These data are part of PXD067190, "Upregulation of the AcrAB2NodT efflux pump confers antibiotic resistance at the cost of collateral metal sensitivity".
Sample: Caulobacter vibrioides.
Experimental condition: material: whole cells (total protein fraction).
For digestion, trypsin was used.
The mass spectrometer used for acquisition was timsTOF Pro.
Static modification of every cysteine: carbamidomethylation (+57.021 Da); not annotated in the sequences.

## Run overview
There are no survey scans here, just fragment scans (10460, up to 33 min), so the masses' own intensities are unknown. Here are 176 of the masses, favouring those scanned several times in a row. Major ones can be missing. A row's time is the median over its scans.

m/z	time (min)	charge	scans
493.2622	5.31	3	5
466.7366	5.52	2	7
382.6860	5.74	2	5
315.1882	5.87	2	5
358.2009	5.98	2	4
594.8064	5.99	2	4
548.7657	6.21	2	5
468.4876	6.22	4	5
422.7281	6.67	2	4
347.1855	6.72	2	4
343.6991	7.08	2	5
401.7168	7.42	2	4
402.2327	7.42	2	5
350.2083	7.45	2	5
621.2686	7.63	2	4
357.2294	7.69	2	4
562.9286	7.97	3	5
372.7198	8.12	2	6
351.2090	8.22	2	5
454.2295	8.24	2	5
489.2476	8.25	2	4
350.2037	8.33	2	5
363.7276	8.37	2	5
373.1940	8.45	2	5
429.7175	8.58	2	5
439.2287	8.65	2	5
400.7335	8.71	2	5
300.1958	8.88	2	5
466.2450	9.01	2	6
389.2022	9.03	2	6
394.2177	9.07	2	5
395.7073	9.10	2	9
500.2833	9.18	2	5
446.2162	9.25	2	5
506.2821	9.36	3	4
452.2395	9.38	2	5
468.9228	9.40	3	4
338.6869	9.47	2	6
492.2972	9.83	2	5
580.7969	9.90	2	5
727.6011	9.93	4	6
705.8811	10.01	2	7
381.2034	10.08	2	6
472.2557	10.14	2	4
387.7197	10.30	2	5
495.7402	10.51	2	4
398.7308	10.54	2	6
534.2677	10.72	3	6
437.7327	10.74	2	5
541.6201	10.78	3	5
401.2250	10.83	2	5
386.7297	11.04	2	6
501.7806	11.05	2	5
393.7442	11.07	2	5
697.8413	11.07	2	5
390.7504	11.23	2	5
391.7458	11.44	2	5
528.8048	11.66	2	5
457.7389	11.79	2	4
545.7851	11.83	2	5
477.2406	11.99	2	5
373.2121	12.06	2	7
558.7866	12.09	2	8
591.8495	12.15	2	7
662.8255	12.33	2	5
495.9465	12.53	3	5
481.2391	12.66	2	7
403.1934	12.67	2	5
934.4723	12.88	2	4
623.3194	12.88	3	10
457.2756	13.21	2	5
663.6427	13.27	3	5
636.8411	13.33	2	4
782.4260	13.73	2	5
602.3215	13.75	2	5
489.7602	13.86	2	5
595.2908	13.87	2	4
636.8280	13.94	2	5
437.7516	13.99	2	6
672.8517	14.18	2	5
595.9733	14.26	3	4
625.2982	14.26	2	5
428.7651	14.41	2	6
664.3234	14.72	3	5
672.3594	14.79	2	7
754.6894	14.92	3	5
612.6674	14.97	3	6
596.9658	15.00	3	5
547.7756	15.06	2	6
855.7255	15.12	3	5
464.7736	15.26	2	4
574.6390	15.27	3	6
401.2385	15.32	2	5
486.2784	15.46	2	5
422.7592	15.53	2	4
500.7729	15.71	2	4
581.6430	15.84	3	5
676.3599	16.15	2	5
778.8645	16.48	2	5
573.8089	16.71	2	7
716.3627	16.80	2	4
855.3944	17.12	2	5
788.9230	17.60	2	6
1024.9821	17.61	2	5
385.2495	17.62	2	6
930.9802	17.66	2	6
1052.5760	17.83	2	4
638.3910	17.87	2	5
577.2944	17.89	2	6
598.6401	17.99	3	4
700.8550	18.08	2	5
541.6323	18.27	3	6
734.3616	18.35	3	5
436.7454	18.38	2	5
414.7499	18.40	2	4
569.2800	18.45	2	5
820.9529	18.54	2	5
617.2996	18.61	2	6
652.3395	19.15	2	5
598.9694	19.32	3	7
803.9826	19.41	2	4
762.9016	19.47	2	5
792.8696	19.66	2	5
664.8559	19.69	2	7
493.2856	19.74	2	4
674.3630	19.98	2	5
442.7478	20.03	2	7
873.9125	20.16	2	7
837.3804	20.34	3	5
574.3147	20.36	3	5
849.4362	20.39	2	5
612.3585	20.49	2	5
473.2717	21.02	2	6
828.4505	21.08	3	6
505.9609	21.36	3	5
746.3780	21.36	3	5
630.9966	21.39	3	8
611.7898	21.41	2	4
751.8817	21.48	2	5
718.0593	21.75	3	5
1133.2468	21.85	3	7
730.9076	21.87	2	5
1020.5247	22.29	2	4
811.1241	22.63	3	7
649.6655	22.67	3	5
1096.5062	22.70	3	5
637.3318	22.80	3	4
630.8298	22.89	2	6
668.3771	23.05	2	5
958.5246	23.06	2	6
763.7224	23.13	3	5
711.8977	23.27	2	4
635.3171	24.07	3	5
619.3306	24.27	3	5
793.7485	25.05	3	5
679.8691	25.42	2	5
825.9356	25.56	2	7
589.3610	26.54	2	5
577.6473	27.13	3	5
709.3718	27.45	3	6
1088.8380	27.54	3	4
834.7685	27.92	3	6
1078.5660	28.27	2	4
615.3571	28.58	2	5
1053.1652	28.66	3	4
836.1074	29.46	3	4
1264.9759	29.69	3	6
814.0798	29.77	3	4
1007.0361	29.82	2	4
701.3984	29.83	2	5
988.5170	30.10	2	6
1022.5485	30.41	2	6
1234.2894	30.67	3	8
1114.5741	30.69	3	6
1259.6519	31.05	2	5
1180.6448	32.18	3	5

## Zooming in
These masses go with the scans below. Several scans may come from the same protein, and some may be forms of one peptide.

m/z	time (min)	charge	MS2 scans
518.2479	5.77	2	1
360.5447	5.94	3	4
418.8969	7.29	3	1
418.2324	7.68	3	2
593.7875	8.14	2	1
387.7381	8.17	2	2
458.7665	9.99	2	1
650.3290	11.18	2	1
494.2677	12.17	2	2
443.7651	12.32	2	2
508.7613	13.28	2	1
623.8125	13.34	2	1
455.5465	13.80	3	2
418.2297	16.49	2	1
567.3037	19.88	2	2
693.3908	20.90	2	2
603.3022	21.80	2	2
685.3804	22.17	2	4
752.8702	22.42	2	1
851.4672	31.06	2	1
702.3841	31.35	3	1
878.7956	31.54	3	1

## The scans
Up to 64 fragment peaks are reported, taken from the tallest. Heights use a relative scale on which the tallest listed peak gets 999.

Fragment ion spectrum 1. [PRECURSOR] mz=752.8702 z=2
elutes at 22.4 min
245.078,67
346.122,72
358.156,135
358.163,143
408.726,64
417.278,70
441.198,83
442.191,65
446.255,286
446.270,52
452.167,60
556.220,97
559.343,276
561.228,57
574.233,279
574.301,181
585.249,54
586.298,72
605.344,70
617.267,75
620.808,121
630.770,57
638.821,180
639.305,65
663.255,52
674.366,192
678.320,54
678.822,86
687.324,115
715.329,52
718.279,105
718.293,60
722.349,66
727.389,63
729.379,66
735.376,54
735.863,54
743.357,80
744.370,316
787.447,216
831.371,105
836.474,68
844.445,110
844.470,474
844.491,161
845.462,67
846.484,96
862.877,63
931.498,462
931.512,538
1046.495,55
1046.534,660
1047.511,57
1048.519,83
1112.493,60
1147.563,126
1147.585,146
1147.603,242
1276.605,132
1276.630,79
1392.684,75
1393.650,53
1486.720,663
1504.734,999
Fragment ions:
m/z 446.255: y4
m/z 559.343: y5
m/z 674.366: y6
m/z 787.447: y7
m/z 844.470: y8
m/z 931.512: y9
m/z 1046.534: y10
m/z 1147.585: y11
m/z 574.301: y11 2+
m/z 1276.630: y12
m/z 638.821: y12 2+
m/z 358.163: b3
m/z 574.233: b5
m/z 718.293: b7
m/z 831.371: b8
m/z 687.324: y13-H2O 2+
m/z 441.198: b4-H2O
m/z 556.220: b5-H2O
m/z 744.370: prec-NH3 2+
m/z 1504.734: prec
m/z 245.078: internal DE
m/z 346.122: internal DET
Top candidate: LDETDSGLDIDALK
Assignment confidence: 99%
Protein: ABC transporter, ATP-binding protein (CC_1862, Q9A764)

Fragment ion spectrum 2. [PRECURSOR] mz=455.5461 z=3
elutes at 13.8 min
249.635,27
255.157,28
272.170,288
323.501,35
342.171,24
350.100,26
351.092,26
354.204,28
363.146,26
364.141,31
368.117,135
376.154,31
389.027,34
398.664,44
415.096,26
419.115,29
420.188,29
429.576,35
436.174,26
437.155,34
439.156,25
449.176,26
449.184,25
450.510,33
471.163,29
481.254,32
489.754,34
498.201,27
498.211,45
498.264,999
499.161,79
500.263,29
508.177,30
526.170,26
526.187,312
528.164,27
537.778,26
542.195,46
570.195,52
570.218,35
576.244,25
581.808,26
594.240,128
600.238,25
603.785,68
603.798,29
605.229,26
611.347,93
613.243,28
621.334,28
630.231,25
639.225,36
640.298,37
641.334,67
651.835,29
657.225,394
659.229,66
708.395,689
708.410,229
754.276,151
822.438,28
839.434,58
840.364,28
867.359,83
Fragment ions:
m/z 272.170: y2
m/z 498.264: y4
m/z 249.635: y4 2+
m/z 611.347: y5
m/z 708.395: y6
m/z 839.434: y7
m/z 603.785: y10 2+
m/z 526.187: b5
m/z 657.225: b6
m/z 754.276: b7
m/z 867.359: b8
m/z 508.177: b5-H2O
m/z 368.117: internal DDH
m/z 439.156: internal ADDH
m/z 499.161: internal DDHM
Top candidate: SADDHMPLPEPR
Assignment confidence: 99%
Protein: ABC transporter (rsaD, O85350)

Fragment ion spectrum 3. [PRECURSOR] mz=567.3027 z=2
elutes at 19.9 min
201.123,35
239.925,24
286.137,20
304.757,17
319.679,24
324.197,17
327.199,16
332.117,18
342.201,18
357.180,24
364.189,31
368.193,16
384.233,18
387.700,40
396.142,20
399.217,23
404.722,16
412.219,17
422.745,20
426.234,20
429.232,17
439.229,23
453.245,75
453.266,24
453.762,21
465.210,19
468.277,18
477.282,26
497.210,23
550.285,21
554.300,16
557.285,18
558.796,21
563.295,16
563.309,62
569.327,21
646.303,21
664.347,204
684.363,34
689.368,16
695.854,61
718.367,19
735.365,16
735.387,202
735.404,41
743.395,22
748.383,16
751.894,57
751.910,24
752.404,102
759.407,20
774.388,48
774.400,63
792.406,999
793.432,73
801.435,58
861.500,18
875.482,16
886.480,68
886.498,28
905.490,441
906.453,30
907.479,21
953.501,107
Fragment ions:
m/z 563.309: y5
m/z 664.347: y6
m/z 735.387: y7
m/z 368.193: y7 2+
m/z 792.406: y8
m/z 905.490: y9
m/z 453.245: y9 2+
m/z 342.201: b3
m/z 399.217: b4
m/z 718.367: y7-NH3
m/z 774.400: y8-H2O
m/z 387.700: y8-H2O 2+
m/z 201.123: a2
m/z 558.796: prec-NH3 2+
Top candidate: DLLGATSITDK
Assignment confidence: 99%
Protein: Lactoylglutathione lyase, putative (CC_1933, Q9A6Z3)

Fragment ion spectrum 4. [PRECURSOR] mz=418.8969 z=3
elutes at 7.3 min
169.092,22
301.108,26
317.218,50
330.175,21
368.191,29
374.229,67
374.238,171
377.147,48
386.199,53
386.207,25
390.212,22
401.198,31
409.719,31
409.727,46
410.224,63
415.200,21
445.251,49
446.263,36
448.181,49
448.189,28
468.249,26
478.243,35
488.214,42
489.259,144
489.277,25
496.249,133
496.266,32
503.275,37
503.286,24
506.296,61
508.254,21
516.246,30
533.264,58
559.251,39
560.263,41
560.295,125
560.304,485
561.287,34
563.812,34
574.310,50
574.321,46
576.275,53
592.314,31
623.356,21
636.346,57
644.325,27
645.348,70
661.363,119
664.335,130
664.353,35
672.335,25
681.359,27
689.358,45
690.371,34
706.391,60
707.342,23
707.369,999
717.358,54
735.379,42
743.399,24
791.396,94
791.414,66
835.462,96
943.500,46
Fragment ions:
m/z 446.263: y4
m/z 503.286: y5
m/z 574.321: y6
m/z 645.348: y7
m/z 506.296: y10 2+
m/z 563.812: y11 2+
m/z 681.359: b6
m/z 496.249: b4-NH3
m/z 592.314: b5-H2O
m/z 664.335: b6-NH3
m/z 735.379: b7-NH3
m/z 368.191: b7-NH3 2+
m/z 791.414: b8-H2O
Top candidate: QDLRPAAGPTTK
Assignment confidence: 99%
Protein: PQQ enzyme repeat family protein (CC_1653, Q9A7R7)
Another precursor seems to contribute: KFADGGLK, 2+, precursor 418.24. Ions: y3 317.218, y4 374.238, y6 560.304, b6 576.275, b7 689.358, y7 707.369

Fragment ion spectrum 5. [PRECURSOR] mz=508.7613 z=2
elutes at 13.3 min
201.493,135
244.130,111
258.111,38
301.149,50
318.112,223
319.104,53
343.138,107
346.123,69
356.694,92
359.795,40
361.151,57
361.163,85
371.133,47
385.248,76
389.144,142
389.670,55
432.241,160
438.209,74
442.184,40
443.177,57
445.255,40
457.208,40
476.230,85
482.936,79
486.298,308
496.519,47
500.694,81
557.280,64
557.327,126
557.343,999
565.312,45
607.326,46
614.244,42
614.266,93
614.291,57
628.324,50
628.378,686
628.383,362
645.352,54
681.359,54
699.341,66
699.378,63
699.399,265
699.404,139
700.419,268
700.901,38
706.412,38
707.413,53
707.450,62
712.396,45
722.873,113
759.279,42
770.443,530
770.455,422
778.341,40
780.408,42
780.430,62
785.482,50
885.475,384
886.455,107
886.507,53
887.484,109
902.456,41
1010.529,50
Fragment ions:
m/z 385.248: y3
m/z 486.298: y4
m/z 557.343: y5
m/z 628.378: y6
m/z 699.404: y7
m/z 770.455: y8
m/z 885.475: y9
m/z 318.112: b3
m/z 389.144: b4
m/z 371.133: b4-H2O
m/z 442.184: b5-H2O
m/z 614.266: b7-H2O
m/z 361.151: a4
m/z 244.130: internal AAT
Top candidate: MDAAAATLPR
Assignment confidence: 99%
Protein: Octaprenyl diphosphate synthase (CCNA_02198, A0A0H3C986)

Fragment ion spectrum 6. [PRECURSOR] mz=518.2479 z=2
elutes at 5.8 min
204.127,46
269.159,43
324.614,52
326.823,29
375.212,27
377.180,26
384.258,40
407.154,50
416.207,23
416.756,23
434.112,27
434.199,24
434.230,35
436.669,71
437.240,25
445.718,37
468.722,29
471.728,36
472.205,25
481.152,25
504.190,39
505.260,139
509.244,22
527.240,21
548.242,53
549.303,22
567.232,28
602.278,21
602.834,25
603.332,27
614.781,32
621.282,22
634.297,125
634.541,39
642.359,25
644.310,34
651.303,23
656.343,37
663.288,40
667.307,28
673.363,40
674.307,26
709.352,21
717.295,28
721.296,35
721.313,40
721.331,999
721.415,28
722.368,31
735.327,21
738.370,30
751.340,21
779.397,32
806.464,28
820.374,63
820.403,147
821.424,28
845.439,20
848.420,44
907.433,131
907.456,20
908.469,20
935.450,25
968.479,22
Fragment ions:
m/z 434.230: y4
m/z 505.260: y5
m/z 634.297: y6
m/z 721.331: y7
m/z 820.403: y8
m/z 907.433: y9
m/z 602.278: b7
m/z 717.295: b8
m/z 416.207: y4-H2O
m/z 509.244: prec-H2O 2+
Top candidate: GASVSEADTAK
Assignment confidence: 99%
Protein: Threonine synthase (B7Z12_06030, A0A258DAG7)

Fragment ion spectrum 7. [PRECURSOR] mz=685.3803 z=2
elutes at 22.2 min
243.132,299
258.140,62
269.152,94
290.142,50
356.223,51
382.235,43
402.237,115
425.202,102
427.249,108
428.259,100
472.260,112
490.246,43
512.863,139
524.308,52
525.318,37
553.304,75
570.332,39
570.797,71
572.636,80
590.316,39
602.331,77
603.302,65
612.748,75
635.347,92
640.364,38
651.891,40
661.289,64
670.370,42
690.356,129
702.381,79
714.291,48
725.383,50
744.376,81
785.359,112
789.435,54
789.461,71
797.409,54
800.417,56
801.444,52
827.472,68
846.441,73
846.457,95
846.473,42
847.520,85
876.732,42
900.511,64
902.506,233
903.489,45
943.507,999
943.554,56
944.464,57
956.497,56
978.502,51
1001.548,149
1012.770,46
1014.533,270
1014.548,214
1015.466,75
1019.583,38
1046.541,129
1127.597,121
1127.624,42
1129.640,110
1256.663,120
Fragment ions:
m/z 490.246: y4
m/z 690.356: y6
m/z 789.435: y7
m/z 846.457: y8
m/z 943.507: y9
m/z 472.260: y9 2+
m/z 1014.548: y10
m/z 1127.624: y11
m/z 1256.663: y12
m/z 243.132: b2
m/z 356.223: b3
m/z 427.249: b4
m/z 524.308: b5
Top candidate: IELAPGVTVDEVK
Assignment confidence: 99%
Protein: 3-oxoacid CoA-transferase subunit B (CA606_14340, A0A290MMV5)

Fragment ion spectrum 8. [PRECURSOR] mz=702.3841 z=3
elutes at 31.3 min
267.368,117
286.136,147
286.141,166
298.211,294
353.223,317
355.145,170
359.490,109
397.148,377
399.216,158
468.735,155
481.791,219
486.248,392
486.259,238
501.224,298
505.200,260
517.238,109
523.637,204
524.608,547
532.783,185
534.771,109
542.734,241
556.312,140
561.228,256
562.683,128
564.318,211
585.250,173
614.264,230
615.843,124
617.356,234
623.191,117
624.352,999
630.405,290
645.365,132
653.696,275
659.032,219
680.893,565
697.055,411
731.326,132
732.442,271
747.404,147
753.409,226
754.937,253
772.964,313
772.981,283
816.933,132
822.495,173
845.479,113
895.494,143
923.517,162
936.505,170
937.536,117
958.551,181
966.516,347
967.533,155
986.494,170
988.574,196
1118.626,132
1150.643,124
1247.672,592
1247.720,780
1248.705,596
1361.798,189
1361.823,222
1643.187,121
Fragment ions:
m/z 895.494: y9
m/z 966.516: y10
m/z 1150.643: y12
m/z 1247.720: y13
m/z 624.352: y13 2+
m/z 680.893: y14 2+
m/z 772.964: y16 2+
m/z 822.495: y17 2+
m/z 923.517: y19 2+
m/z 561.228: b5
m/z 615.843: y13-NH3 2+
m/z 614.264: b6-H2O
m/z 286.136: internal DVA
m/z 298.211: internal AII
Top candidate: MQSDVAIIPALAEHLIAAGGK
Assignment confidence: 90%
Protein: Octaprenyl diphosphate synthase (CCNA_02198, A0A0H3C986)

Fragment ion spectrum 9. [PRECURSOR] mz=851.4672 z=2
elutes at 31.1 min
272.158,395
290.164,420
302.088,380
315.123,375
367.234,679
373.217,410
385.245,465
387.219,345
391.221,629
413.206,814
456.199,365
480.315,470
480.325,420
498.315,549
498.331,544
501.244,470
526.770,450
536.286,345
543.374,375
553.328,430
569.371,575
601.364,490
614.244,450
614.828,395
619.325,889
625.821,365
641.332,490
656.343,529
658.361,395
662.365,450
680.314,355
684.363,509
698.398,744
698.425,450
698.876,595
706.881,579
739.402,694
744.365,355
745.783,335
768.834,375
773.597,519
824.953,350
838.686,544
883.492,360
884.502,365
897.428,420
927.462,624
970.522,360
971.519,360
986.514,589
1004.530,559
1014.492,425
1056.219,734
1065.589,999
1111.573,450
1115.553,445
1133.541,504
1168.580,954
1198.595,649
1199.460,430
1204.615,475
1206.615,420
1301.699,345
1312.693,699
Fragment ions:
m/z 391.221: y4
m/z 619.325: y6
m/z 1004.530: y10
m/z 1204.615: y12
m/z 385.245: b4
m/z 498.331: b5
m/z 569.371: b6
m/z 883.492: b9
m/z 970.522: b10
m/z 272.158: y3-H2O
m/z 986.514: y10-H2O
m/z 1115.553: y11-H2O
m/z 367.234: b4-H2O
m/z 480.315: b5-H2O
m/z 1065.589: b11-H2O
m/z 884.502: b9 13C
m/z 971.519: b10 13C
Top candidate: AIVTLAEGQSIDITTGL
Assignment confidence: 99%
Protein: Large ribosomal subunit protein uL23 (rplW, Q9A8V1)

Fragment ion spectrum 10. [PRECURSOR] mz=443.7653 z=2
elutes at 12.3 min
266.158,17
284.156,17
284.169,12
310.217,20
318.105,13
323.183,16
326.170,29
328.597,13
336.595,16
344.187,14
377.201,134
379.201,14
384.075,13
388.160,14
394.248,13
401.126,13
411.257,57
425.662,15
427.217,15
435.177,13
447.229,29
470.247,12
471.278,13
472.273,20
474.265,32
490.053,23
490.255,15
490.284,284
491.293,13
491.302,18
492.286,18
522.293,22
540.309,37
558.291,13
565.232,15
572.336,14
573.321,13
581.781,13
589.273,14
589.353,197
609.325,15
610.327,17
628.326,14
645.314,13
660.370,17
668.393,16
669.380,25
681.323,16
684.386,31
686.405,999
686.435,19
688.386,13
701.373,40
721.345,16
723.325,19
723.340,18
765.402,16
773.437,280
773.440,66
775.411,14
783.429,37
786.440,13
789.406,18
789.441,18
Fragment ions:
m/z 377.201: y3
m/z 490.284: y4
m/z 589.353: y5
m/z 686.405: y6
m/z 773.440: y7
m/z 472.273: y4-H2O
m/z 668.393: y6-H2O
m/z 669.380: y6-NH3
m/z 411.257: internal PVIT
Top candidate: LSPVITEK
Assignment confidence: 99%
Protein: Large ribosomal subunit protein uL23 (rplW, Q9A8V1)

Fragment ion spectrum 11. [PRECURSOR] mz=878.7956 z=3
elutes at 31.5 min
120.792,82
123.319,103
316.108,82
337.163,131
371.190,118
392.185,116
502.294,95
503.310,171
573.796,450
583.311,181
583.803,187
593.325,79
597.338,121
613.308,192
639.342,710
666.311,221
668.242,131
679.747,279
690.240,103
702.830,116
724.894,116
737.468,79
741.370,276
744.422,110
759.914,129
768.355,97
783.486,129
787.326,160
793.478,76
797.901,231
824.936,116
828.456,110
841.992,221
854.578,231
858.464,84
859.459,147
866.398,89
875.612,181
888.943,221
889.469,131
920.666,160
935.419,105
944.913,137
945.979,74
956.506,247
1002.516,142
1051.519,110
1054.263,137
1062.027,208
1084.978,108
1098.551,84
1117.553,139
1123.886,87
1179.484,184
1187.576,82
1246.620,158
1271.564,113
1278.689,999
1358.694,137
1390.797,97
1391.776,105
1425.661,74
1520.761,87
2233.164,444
Fragment ions:
m/z 502.294: y4
m/z 744.422: y6
m/z 858.464: y8
m/z 1187.576: y11
m/z 337.163: b4
m/z 1051.519: b11
m/z 639.342: b13 2+
m/z 759.914: b16 2+
m/z 888.943: b18 2+
m/z 945.979: b20 2+
m/z 1002.516: b21 2+
m/z 1098.551: y10-H2O
m/z 573.796: b12-H2O 2+
m/z 371.190: internal LGAE
Top candidate: AGAHGDINTITLLLGAEEGGLEVLDR
Assignment confidence: 90%
Protein: 2-oxoglutarate-dependent ethylene/succinate-forming enzyme (B7Z12_12210, A0A258D3J7)

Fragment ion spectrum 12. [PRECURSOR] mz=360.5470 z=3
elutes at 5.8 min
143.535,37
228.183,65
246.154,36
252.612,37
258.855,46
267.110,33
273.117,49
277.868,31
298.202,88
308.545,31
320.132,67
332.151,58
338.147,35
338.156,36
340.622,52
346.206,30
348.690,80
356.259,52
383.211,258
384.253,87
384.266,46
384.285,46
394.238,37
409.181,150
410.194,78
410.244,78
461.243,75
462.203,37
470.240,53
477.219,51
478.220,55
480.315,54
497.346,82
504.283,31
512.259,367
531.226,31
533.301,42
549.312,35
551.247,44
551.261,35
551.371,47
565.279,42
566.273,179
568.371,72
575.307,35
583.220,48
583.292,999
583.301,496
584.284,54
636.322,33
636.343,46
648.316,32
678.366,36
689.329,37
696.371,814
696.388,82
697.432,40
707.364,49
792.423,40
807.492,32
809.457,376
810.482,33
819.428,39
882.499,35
Fragment ions:
m/z 246.154: y2
m/z 383.211: y3
m/z 512.259: y4
m/z 583.292: y5
m/z 696.371: y6
m/z 348.690: y6 2+
m/z 809.457: y7
m/z 384.266: b4
m/z 497.346: b5
m/z 568.371: b6
m/z 697.432: b7
m/z 565.279: y5-H2O
m/z 566.273: y5-NH3
m/z 678.366: y6-H2O
m/z 792.423: y7-NH3
m/z 480.315: b5-NH3
m/z 409.181: internal AEHA
Top candidate: KAALIAEHAR
Assignment confidence: 99%
Protein: Small ribosomal subunit protein uS15 (rpsO, Q9AC31)

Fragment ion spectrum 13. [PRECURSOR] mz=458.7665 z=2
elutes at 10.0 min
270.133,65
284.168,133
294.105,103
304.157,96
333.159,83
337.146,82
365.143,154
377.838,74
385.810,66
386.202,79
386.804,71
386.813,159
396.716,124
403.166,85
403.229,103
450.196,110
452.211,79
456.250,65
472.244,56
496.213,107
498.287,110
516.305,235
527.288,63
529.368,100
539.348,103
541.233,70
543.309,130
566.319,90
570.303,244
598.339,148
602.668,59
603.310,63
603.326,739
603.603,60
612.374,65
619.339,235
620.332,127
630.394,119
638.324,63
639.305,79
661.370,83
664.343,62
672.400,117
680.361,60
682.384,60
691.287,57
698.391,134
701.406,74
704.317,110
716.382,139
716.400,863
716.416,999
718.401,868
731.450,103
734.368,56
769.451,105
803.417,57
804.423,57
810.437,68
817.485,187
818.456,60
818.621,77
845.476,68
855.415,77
Fragment ions:
m/z 284.168: y2
m/z 456.250: y4
m/z 603.326: y5
m/z 716.416: y6
m/z 698.391: y6-H2O
Top candidate: TVIFATHK
Assignment confidence: 60%
Protein: ABC transporter (rsaD, O85350), if the peptide is right

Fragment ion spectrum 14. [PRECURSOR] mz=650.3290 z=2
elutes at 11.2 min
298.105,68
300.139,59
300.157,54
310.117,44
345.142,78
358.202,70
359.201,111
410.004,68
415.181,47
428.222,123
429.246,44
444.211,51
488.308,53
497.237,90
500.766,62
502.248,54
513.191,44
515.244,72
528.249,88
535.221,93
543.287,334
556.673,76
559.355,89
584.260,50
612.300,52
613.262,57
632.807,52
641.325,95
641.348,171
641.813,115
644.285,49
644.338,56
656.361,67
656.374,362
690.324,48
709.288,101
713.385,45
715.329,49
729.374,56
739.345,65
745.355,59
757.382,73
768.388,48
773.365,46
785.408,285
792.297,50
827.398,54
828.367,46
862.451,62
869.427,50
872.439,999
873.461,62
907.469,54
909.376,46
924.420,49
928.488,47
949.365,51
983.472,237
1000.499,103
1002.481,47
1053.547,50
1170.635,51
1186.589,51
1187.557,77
Fragment ions:
m/z 358.202: y3
m/z 429.246: y4
m/z 543.287: y5
m/z 656.374: y6
m/z 785.408: y7
m/z 872.439: y8
m/z 1000.499: y9
m/z 500.766: y9 2+
m/z 1186.589: y11
m/z 300.157: b3
m/z 428.222: b4
m/z 515.244: b5
m/z 644.285: b6
m/z 757.382: b7
m/z 768.388: y7-NH3
m/z 983.472: y9-NH3
m/z 1053.547: y10-H2O
m/z 497.237: b5-H2O
m/z 729.374: a7
m/z 641.325: prec-H2O 2+
m/z 641.813: prec-NH3 2+
m/z 345.142: internal QSE
m/z 444.211: internal SEIN
Top candidate: LDAQSEINANPK
Assignment confidence: 99%
Protein: Methyltransferase (CC_2257, Q9A638)

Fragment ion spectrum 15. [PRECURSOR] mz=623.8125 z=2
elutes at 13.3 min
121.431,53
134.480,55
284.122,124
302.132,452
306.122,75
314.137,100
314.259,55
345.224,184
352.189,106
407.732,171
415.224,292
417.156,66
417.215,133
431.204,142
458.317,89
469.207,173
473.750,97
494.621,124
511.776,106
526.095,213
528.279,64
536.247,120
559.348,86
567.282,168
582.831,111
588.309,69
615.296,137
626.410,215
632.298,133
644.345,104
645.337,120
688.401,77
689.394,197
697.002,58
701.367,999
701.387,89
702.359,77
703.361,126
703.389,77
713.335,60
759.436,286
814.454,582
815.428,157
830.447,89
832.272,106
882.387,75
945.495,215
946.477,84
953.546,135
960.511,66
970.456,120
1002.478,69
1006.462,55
Fragment ions:
m/z 345.224: y3
m/z 644.345: y7
m/z 701.367: y8
m/z 814.454: y9
m/z 407.732: y9 2+
m/z 945.495: y10
m/z 302.132: b3
m/z 284.122: b3-H2O
m/z 713.335: b8-H2O
m/z 615.296: prec-NH3 2+
m/z 417.215: internal TAML
Top candidate: ETAMLGGAGNVAR
Assignment confidence: 90%
Protein: Bifunctional protein HldE (hldE, Q9A2C5)

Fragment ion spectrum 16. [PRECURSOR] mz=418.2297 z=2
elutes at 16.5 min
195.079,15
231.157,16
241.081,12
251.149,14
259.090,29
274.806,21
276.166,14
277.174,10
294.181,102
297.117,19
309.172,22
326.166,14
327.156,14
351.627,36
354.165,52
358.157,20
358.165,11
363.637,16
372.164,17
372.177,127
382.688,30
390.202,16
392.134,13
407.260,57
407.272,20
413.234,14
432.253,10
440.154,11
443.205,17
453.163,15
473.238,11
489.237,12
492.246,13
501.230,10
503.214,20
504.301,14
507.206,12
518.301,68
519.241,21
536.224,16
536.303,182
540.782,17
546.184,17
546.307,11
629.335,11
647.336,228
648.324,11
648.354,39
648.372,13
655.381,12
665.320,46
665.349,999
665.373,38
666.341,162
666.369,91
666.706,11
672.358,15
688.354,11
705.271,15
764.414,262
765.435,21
Fragment ions:
m/z 294.181: y2
m/z 407.260: y3
m/z 536.303: y4
m/z 665.349: y5
m/z 764.414: y6
m/z 518.301: y4-H2O
m/z 647.336: y5-H2O
m/z 648.324: y5-NH3
m/z 241.081: internal EE-H2O
m/z 259.090: internal EE
m/z 354.165: internal EEL-H2O
m/z 358.157: internal VEE
m/z 372.177: internal EEL
m/z 390.202: internal ELF
m/z 519.241: internal EELF
Top candidate: AVEELFK
Assignment confidence: 99%
Protein: Large ribosomal subunit protein uL23 (rplW, Q9A8V1)

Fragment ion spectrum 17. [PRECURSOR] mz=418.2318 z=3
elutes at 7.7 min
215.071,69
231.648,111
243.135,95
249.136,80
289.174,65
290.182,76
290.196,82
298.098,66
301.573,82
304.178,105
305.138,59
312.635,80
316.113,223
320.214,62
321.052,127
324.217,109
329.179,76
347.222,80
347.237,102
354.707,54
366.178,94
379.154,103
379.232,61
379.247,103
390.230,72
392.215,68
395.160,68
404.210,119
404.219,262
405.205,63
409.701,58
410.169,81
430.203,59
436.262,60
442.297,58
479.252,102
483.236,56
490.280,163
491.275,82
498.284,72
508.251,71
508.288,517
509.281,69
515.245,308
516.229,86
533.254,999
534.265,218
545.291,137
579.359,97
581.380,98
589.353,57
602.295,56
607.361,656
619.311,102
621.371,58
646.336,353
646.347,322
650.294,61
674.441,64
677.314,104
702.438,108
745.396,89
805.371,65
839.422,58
Fragment ions:
m/z 404.210: y4
m/z 533.254: y5
m/z 646.336: y6
m/z 745.396: y7
m/z 379.247: b3
m/z 508.288: b4
m/z 607.361: b5
m/z 304.178: b5 2+
m/z 329.179: y3-H2O
m/z 515.245: y5-H2O
m/z 516.229: y5-NH3
m/z 249.136: b2-NH3
m/z 490.280: b4-H2O
m/z 589.353: b5-H2O
m/z 702.438: b6-H2O
m/z 509.281: b9-H2O 2+
m/z 545.291: b10-NH3 2+
m/z 579.359: a5
m/z 243.135: internal IE
m/z 316.113: internal EGE
Top candidate: HKIEVIEGEAK
Assignment confidence: 99%
Protein: Dihydrolipoyl dehydrogenase (CC_1731, Q9A7J2)

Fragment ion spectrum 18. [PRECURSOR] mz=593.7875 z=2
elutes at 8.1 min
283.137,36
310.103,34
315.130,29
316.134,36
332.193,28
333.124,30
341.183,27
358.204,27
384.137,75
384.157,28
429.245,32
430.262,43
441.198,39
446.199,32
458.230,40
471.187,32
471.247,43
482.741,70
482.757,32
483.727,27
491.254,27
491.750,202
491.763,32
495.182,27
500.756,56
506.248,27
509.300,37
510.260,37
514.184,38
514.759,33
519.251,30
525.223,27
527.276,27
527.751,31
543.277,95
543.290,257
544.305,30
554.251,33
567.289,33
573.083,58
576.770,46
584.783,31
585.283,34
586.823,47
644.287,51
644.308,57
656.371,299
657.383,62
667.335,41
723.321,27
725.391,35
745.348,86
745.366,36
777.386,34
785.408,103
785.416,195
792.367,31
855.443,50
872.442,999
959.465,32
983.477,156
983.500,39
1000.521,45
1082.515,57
Compared with scan 14, the neutral mass is about 113.08 Da lighter. Recurring here: that scan's y3, y4, y5, y6, y7, y8 and y9 2+. Shifted by that mass: scan 14's b4 to 315.130 (b3 here), b7 to 644.287 (b6 here).
Fragment ions:
m/z 358.204: y3
m/z 429.245: y4
m/z 543.290: y5
m/z 656.371: y6
m/z 785.416: y7
m/z 872.442: y8
m/z 500.756: y9 2+
m/z 315.130: b3
m/z 644.287: b6
m/z 341.183: y3-NH3
m/z 983.477: y9-NH3
m/z 491.750: y9-H2O 2+
m/z 584.783: prec-H2O 2+
m/z 585.283: prec-H2O 2+ 13C
Top candidate: DAQSEINANPK
Assignment confidence: 99%
Protein: Methyltransferase (CC_2257, Q9A638)

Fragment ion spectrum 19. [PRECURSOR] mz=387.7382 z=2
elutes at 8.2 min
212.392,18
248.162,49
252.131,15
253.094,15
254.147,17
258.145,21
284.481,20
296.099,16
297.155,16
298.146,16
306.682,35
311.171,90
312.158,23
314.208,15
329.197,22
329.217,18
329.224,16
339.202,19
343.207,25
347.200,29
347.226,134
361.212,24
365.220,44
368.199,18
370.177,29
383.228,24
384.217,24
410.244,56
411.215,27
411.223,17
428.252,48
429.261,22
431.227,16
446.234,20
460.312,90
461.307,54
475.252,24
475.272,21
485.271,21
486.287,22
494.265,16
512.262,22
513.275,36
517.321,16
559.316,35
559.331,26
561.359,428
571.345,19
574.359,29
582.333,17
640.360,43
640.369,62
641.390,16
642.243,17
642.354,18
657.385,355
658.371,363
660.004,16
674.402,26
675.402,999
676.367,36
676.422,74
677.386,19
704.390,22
Fragment ions:
m/z 248.162: y2
m/z 347.226: y3
m/z 460.312: y4
m/z 561.359: y5
m/z 675.402: y6
m/z 428.252: b4
m/z 329.217: y3-H2O
m/z 657.385: y6-H2O
m/z 658.371: y6-NH3
m/z 329.197: y6-H2O 2+
m/z 297.155: b3-H2O
m/z 410.244: b4-H2O
m/z 411.223: b4-NH3
m/z 314.208: internal TIV
Top candidate: VNTIVTK
Assignment confidence: 99%
Protein: Large ribosomal subunit protein uL23 (rplW, Q9A8V1)

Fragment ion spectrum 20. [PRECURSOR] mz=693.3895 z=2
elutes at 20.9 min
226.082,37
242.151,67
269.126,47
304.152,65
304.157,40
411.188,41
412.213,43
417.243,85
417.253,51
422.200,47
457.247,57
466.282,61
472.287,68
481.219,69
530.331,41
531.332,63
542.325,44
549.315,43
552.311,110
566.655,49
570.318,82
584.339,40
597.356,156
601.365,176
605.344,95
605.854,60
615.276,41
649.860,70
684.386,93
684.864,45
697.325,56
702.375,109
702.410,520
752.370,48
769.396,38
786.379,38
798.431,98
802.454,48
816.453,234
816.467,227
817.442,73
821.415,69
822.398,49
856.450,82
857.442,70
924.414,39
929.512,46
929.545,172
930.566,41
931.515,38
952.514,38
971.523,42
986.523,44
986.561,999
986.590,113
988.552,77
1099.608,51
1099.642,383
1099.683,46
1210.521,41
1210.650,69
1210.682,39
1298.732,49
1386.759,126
Fragment ions:
m/z 304.157: y2
m/z 417.243: y3
m/z 530.331: y4
m/z 601.365: y5
m/z 702.410: y6
m/z 816.453: y7
m/z 929.545: y8
m/z 986.561: y9
m/z 1099.642: y10
m/z 457.247: b5
m/z 570.318: b6
m/z 856.450: b9
m/z 584.339: y5-NH3
m/z 798.431: y7-H2O
m/z 1210.682: y11-NH3
m/z 605.344: y11-H2O 2+
m/z 605.854: y11-NH3 2+
m/z 269.126: b3-H2O
m/z 552.311: b6-H2O
m/z 952.514: b10-NH3
m/z 542.325: a6
m/z 684.386: prec-H2O 2+
m/z 242.151: internal QL
Top candidate: ASQLGLNTAIIER
Assignment confidence: 99%
Protein: Dihydrolipoyl dehydrogenase (CC_1731, Q9A7J2)

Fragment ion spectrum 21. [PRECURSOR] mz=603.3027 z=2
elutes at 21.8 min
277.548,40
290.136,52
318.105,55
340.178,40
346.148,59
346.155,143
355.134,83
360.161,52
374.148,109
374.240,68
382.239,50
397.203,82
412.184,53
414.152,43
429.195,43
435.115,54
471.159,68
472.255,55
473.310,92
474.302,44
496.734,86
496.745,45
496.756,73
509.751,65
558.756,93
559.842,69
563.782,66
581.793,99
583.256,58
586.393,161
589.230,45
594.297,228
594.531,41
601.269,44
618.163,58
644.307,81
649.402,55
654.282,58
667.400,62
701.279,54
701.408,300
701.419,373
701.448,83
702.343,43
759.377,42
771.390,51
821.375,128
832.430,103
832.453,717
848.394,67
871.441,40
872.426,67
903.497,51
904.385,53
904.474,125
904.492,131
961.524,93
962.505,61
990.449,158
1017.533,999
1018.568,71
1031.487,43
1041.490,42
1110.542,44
Fragment ions:
m/z 374.240: y4
m/z 473.310: y5
m/z 586.393: y6
m/z 701.419: y7
m/z 832.453: y8
m/z 903.497: y9
m/z 1017.533: y11
m/z 374.148: b5
m/z 472.255: y10-NH3 2+
m/z 1041.490: b12-H2O
m/z 346.155: a5
m/z 594.297: prec-H2O 2+
m/z 360.161: internal MDL
Top candidate: GMGGAMDLVAGVK
Assignment confidence: 99%
Protein: 3-oxoacid CoA-transferase subunit B (CA606_14340, A0A290MMV5)

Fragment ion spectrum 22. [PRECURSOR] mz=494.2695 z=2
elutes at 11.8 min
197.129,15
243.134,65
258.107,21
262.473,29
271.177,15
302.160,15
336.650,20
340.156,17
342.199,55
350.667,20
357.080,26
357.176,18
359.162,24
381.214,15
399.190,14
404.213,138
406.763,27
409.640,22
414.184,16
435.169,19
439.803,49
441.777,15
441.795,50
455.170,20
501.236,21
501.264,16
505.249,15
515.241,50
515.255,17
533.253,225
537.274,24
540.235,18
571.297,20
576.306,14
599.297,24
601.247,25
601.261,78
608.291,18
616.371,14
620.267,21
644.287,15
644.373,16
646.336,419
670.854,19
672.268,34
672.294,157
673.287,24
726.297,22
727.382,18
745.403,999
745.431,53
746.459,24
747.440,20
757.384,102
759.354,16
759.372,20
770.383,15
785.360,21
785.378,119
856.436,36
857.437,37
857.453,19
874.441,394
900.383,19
Compared with scan 17, the neutral mass is about 265.15 Da lighter. Recurring here: that scan's y4, y5, y6 and y7. Shifted by that mass: scan 17's b4 to 243.134 (b2 here).
Fragment ions:
m/z 404.213: y4
m/z 533.253: y5
m/z 646.336: y6
m/z 745.403: y7
m/z 874.441: y8
m/z 243.134: b2
m/z 342.199: b3
m/z 770.383: b7
m/z 515.241: y5-H2O
m/z 727.382: y7-H2O
m/z 856.436: y8-H2O
m/z 857.437: y8-NH3
m/z 258.107: internal GEA
Top candidate: IEVIEGEAK
Assignment confidence: 99%
Protein: Dihydrolipoyl dehydrogenase (CC_1731, Q9A7J2)

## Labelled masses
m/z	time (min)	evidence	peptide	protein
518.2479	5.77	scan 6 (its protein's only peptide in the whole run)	GASVSEADTAK	Threonine synthase (A0A258DAG7) (rests on one peptide)
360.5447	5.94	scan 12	KAALIAEHAR	rpsO
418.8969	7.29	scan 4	QDLRPAAGPTTK	PQQ enzyme repeat family protein (Q9A7R7)
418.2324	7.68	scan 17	HKIEVIEGEAK	Dihydrolipoyl dehydrogenase (Q9A7J2)
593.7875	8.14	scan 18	DAQSEINANPK	Methyltransferase (Q9A638)
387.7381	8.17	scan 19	VNTIVTK	rplW
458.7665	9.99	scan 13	TVIFATHK (uncertain)	rsaD, if the peptide is right
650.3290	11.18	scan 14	LDAQSEINANPK	Methyltransferase (Q9A638)
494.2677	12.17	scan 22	IEVIEGEAK	Dihydrolipoyl dehydrogenase (Q9A7J2)
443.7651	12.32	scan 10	LSPVITEK	rplW
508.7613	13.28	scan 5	MDAAAATLPR	Octaprenyl diphosphate synthase (A0A0H3C986)
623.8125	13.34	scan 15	ETAMLGGAGNVAR	hldE
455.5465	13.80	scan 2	SADDHMPLPEPR	rsaD
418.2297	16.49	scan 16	AVEELFK	rplW
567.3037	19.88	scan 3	DLLGATSITDK	Lactoylglutathione lyase, putative (Q9A6Z3)
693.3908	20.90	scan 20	ASQLGLNTAIIER	Dihydrolipoyl dehydrogenase (Q9A7J2)
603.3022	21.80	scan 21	GMGGAMDLVAGVK	3-oxoacid CoA-transferase subunit B (A0A290MMV5)
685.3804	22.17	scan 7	IELAPGVTVDEVK	3-oxoacid CoA-transferase subunit B (A0A290MMV5)
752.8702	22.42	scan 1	LDETDSGLDIDALK	ABC transporter, ATP-binding protein (Q9A764)
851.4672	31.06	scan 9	AIVTLAEGQSIDITTGL	rplW
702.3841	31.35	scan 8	MQSDVAIIPALAEHLIAAGGK	Octaprenyl diphosphate synthase (A0A0H3C986)
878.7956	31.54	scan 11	AGAHGDINTITLLLGAEEGGLEVLDR	2-oxoglutarate-dependent ethylene/succinate-forming enzyme (A0A258D3J7)

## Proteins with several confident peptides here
- Scans 5 and 8: 2 peptides of Octaprenyl diphosphate synthase (CCNA_02198, A0A0H3C986). These scans cover residues 1-10 and 37-57 of its 336 residues.
- Scans 7 and 21: 2 peptides of 3-oxoacid CoA-transferase subunit B (CA606_14340, A0A290MMV5). These scans cover residues 125-137 and 190-202 of its 213 residues.
- Scans 9, 10, 16 and 19: 4 peptides of Large ribosomal subunit protein uL23 (rplW, Q9A8V1). These scans cover residues 12-19, 45-51, 57-63 and 82-98 of its 98 residues.
- Scans 14 and 18: 2 peptides of Methyltransferase (CC_2257, Q9A638). These scans cover residues 218-229 of its 280 residues.
- Scans 17, 20 and 22: 3 peptides of Dihydrolipoyl dehydrogenase (CC_1731, Q9A7J2). These scans cover residues 23-35 and 105-115 of its 466 residues.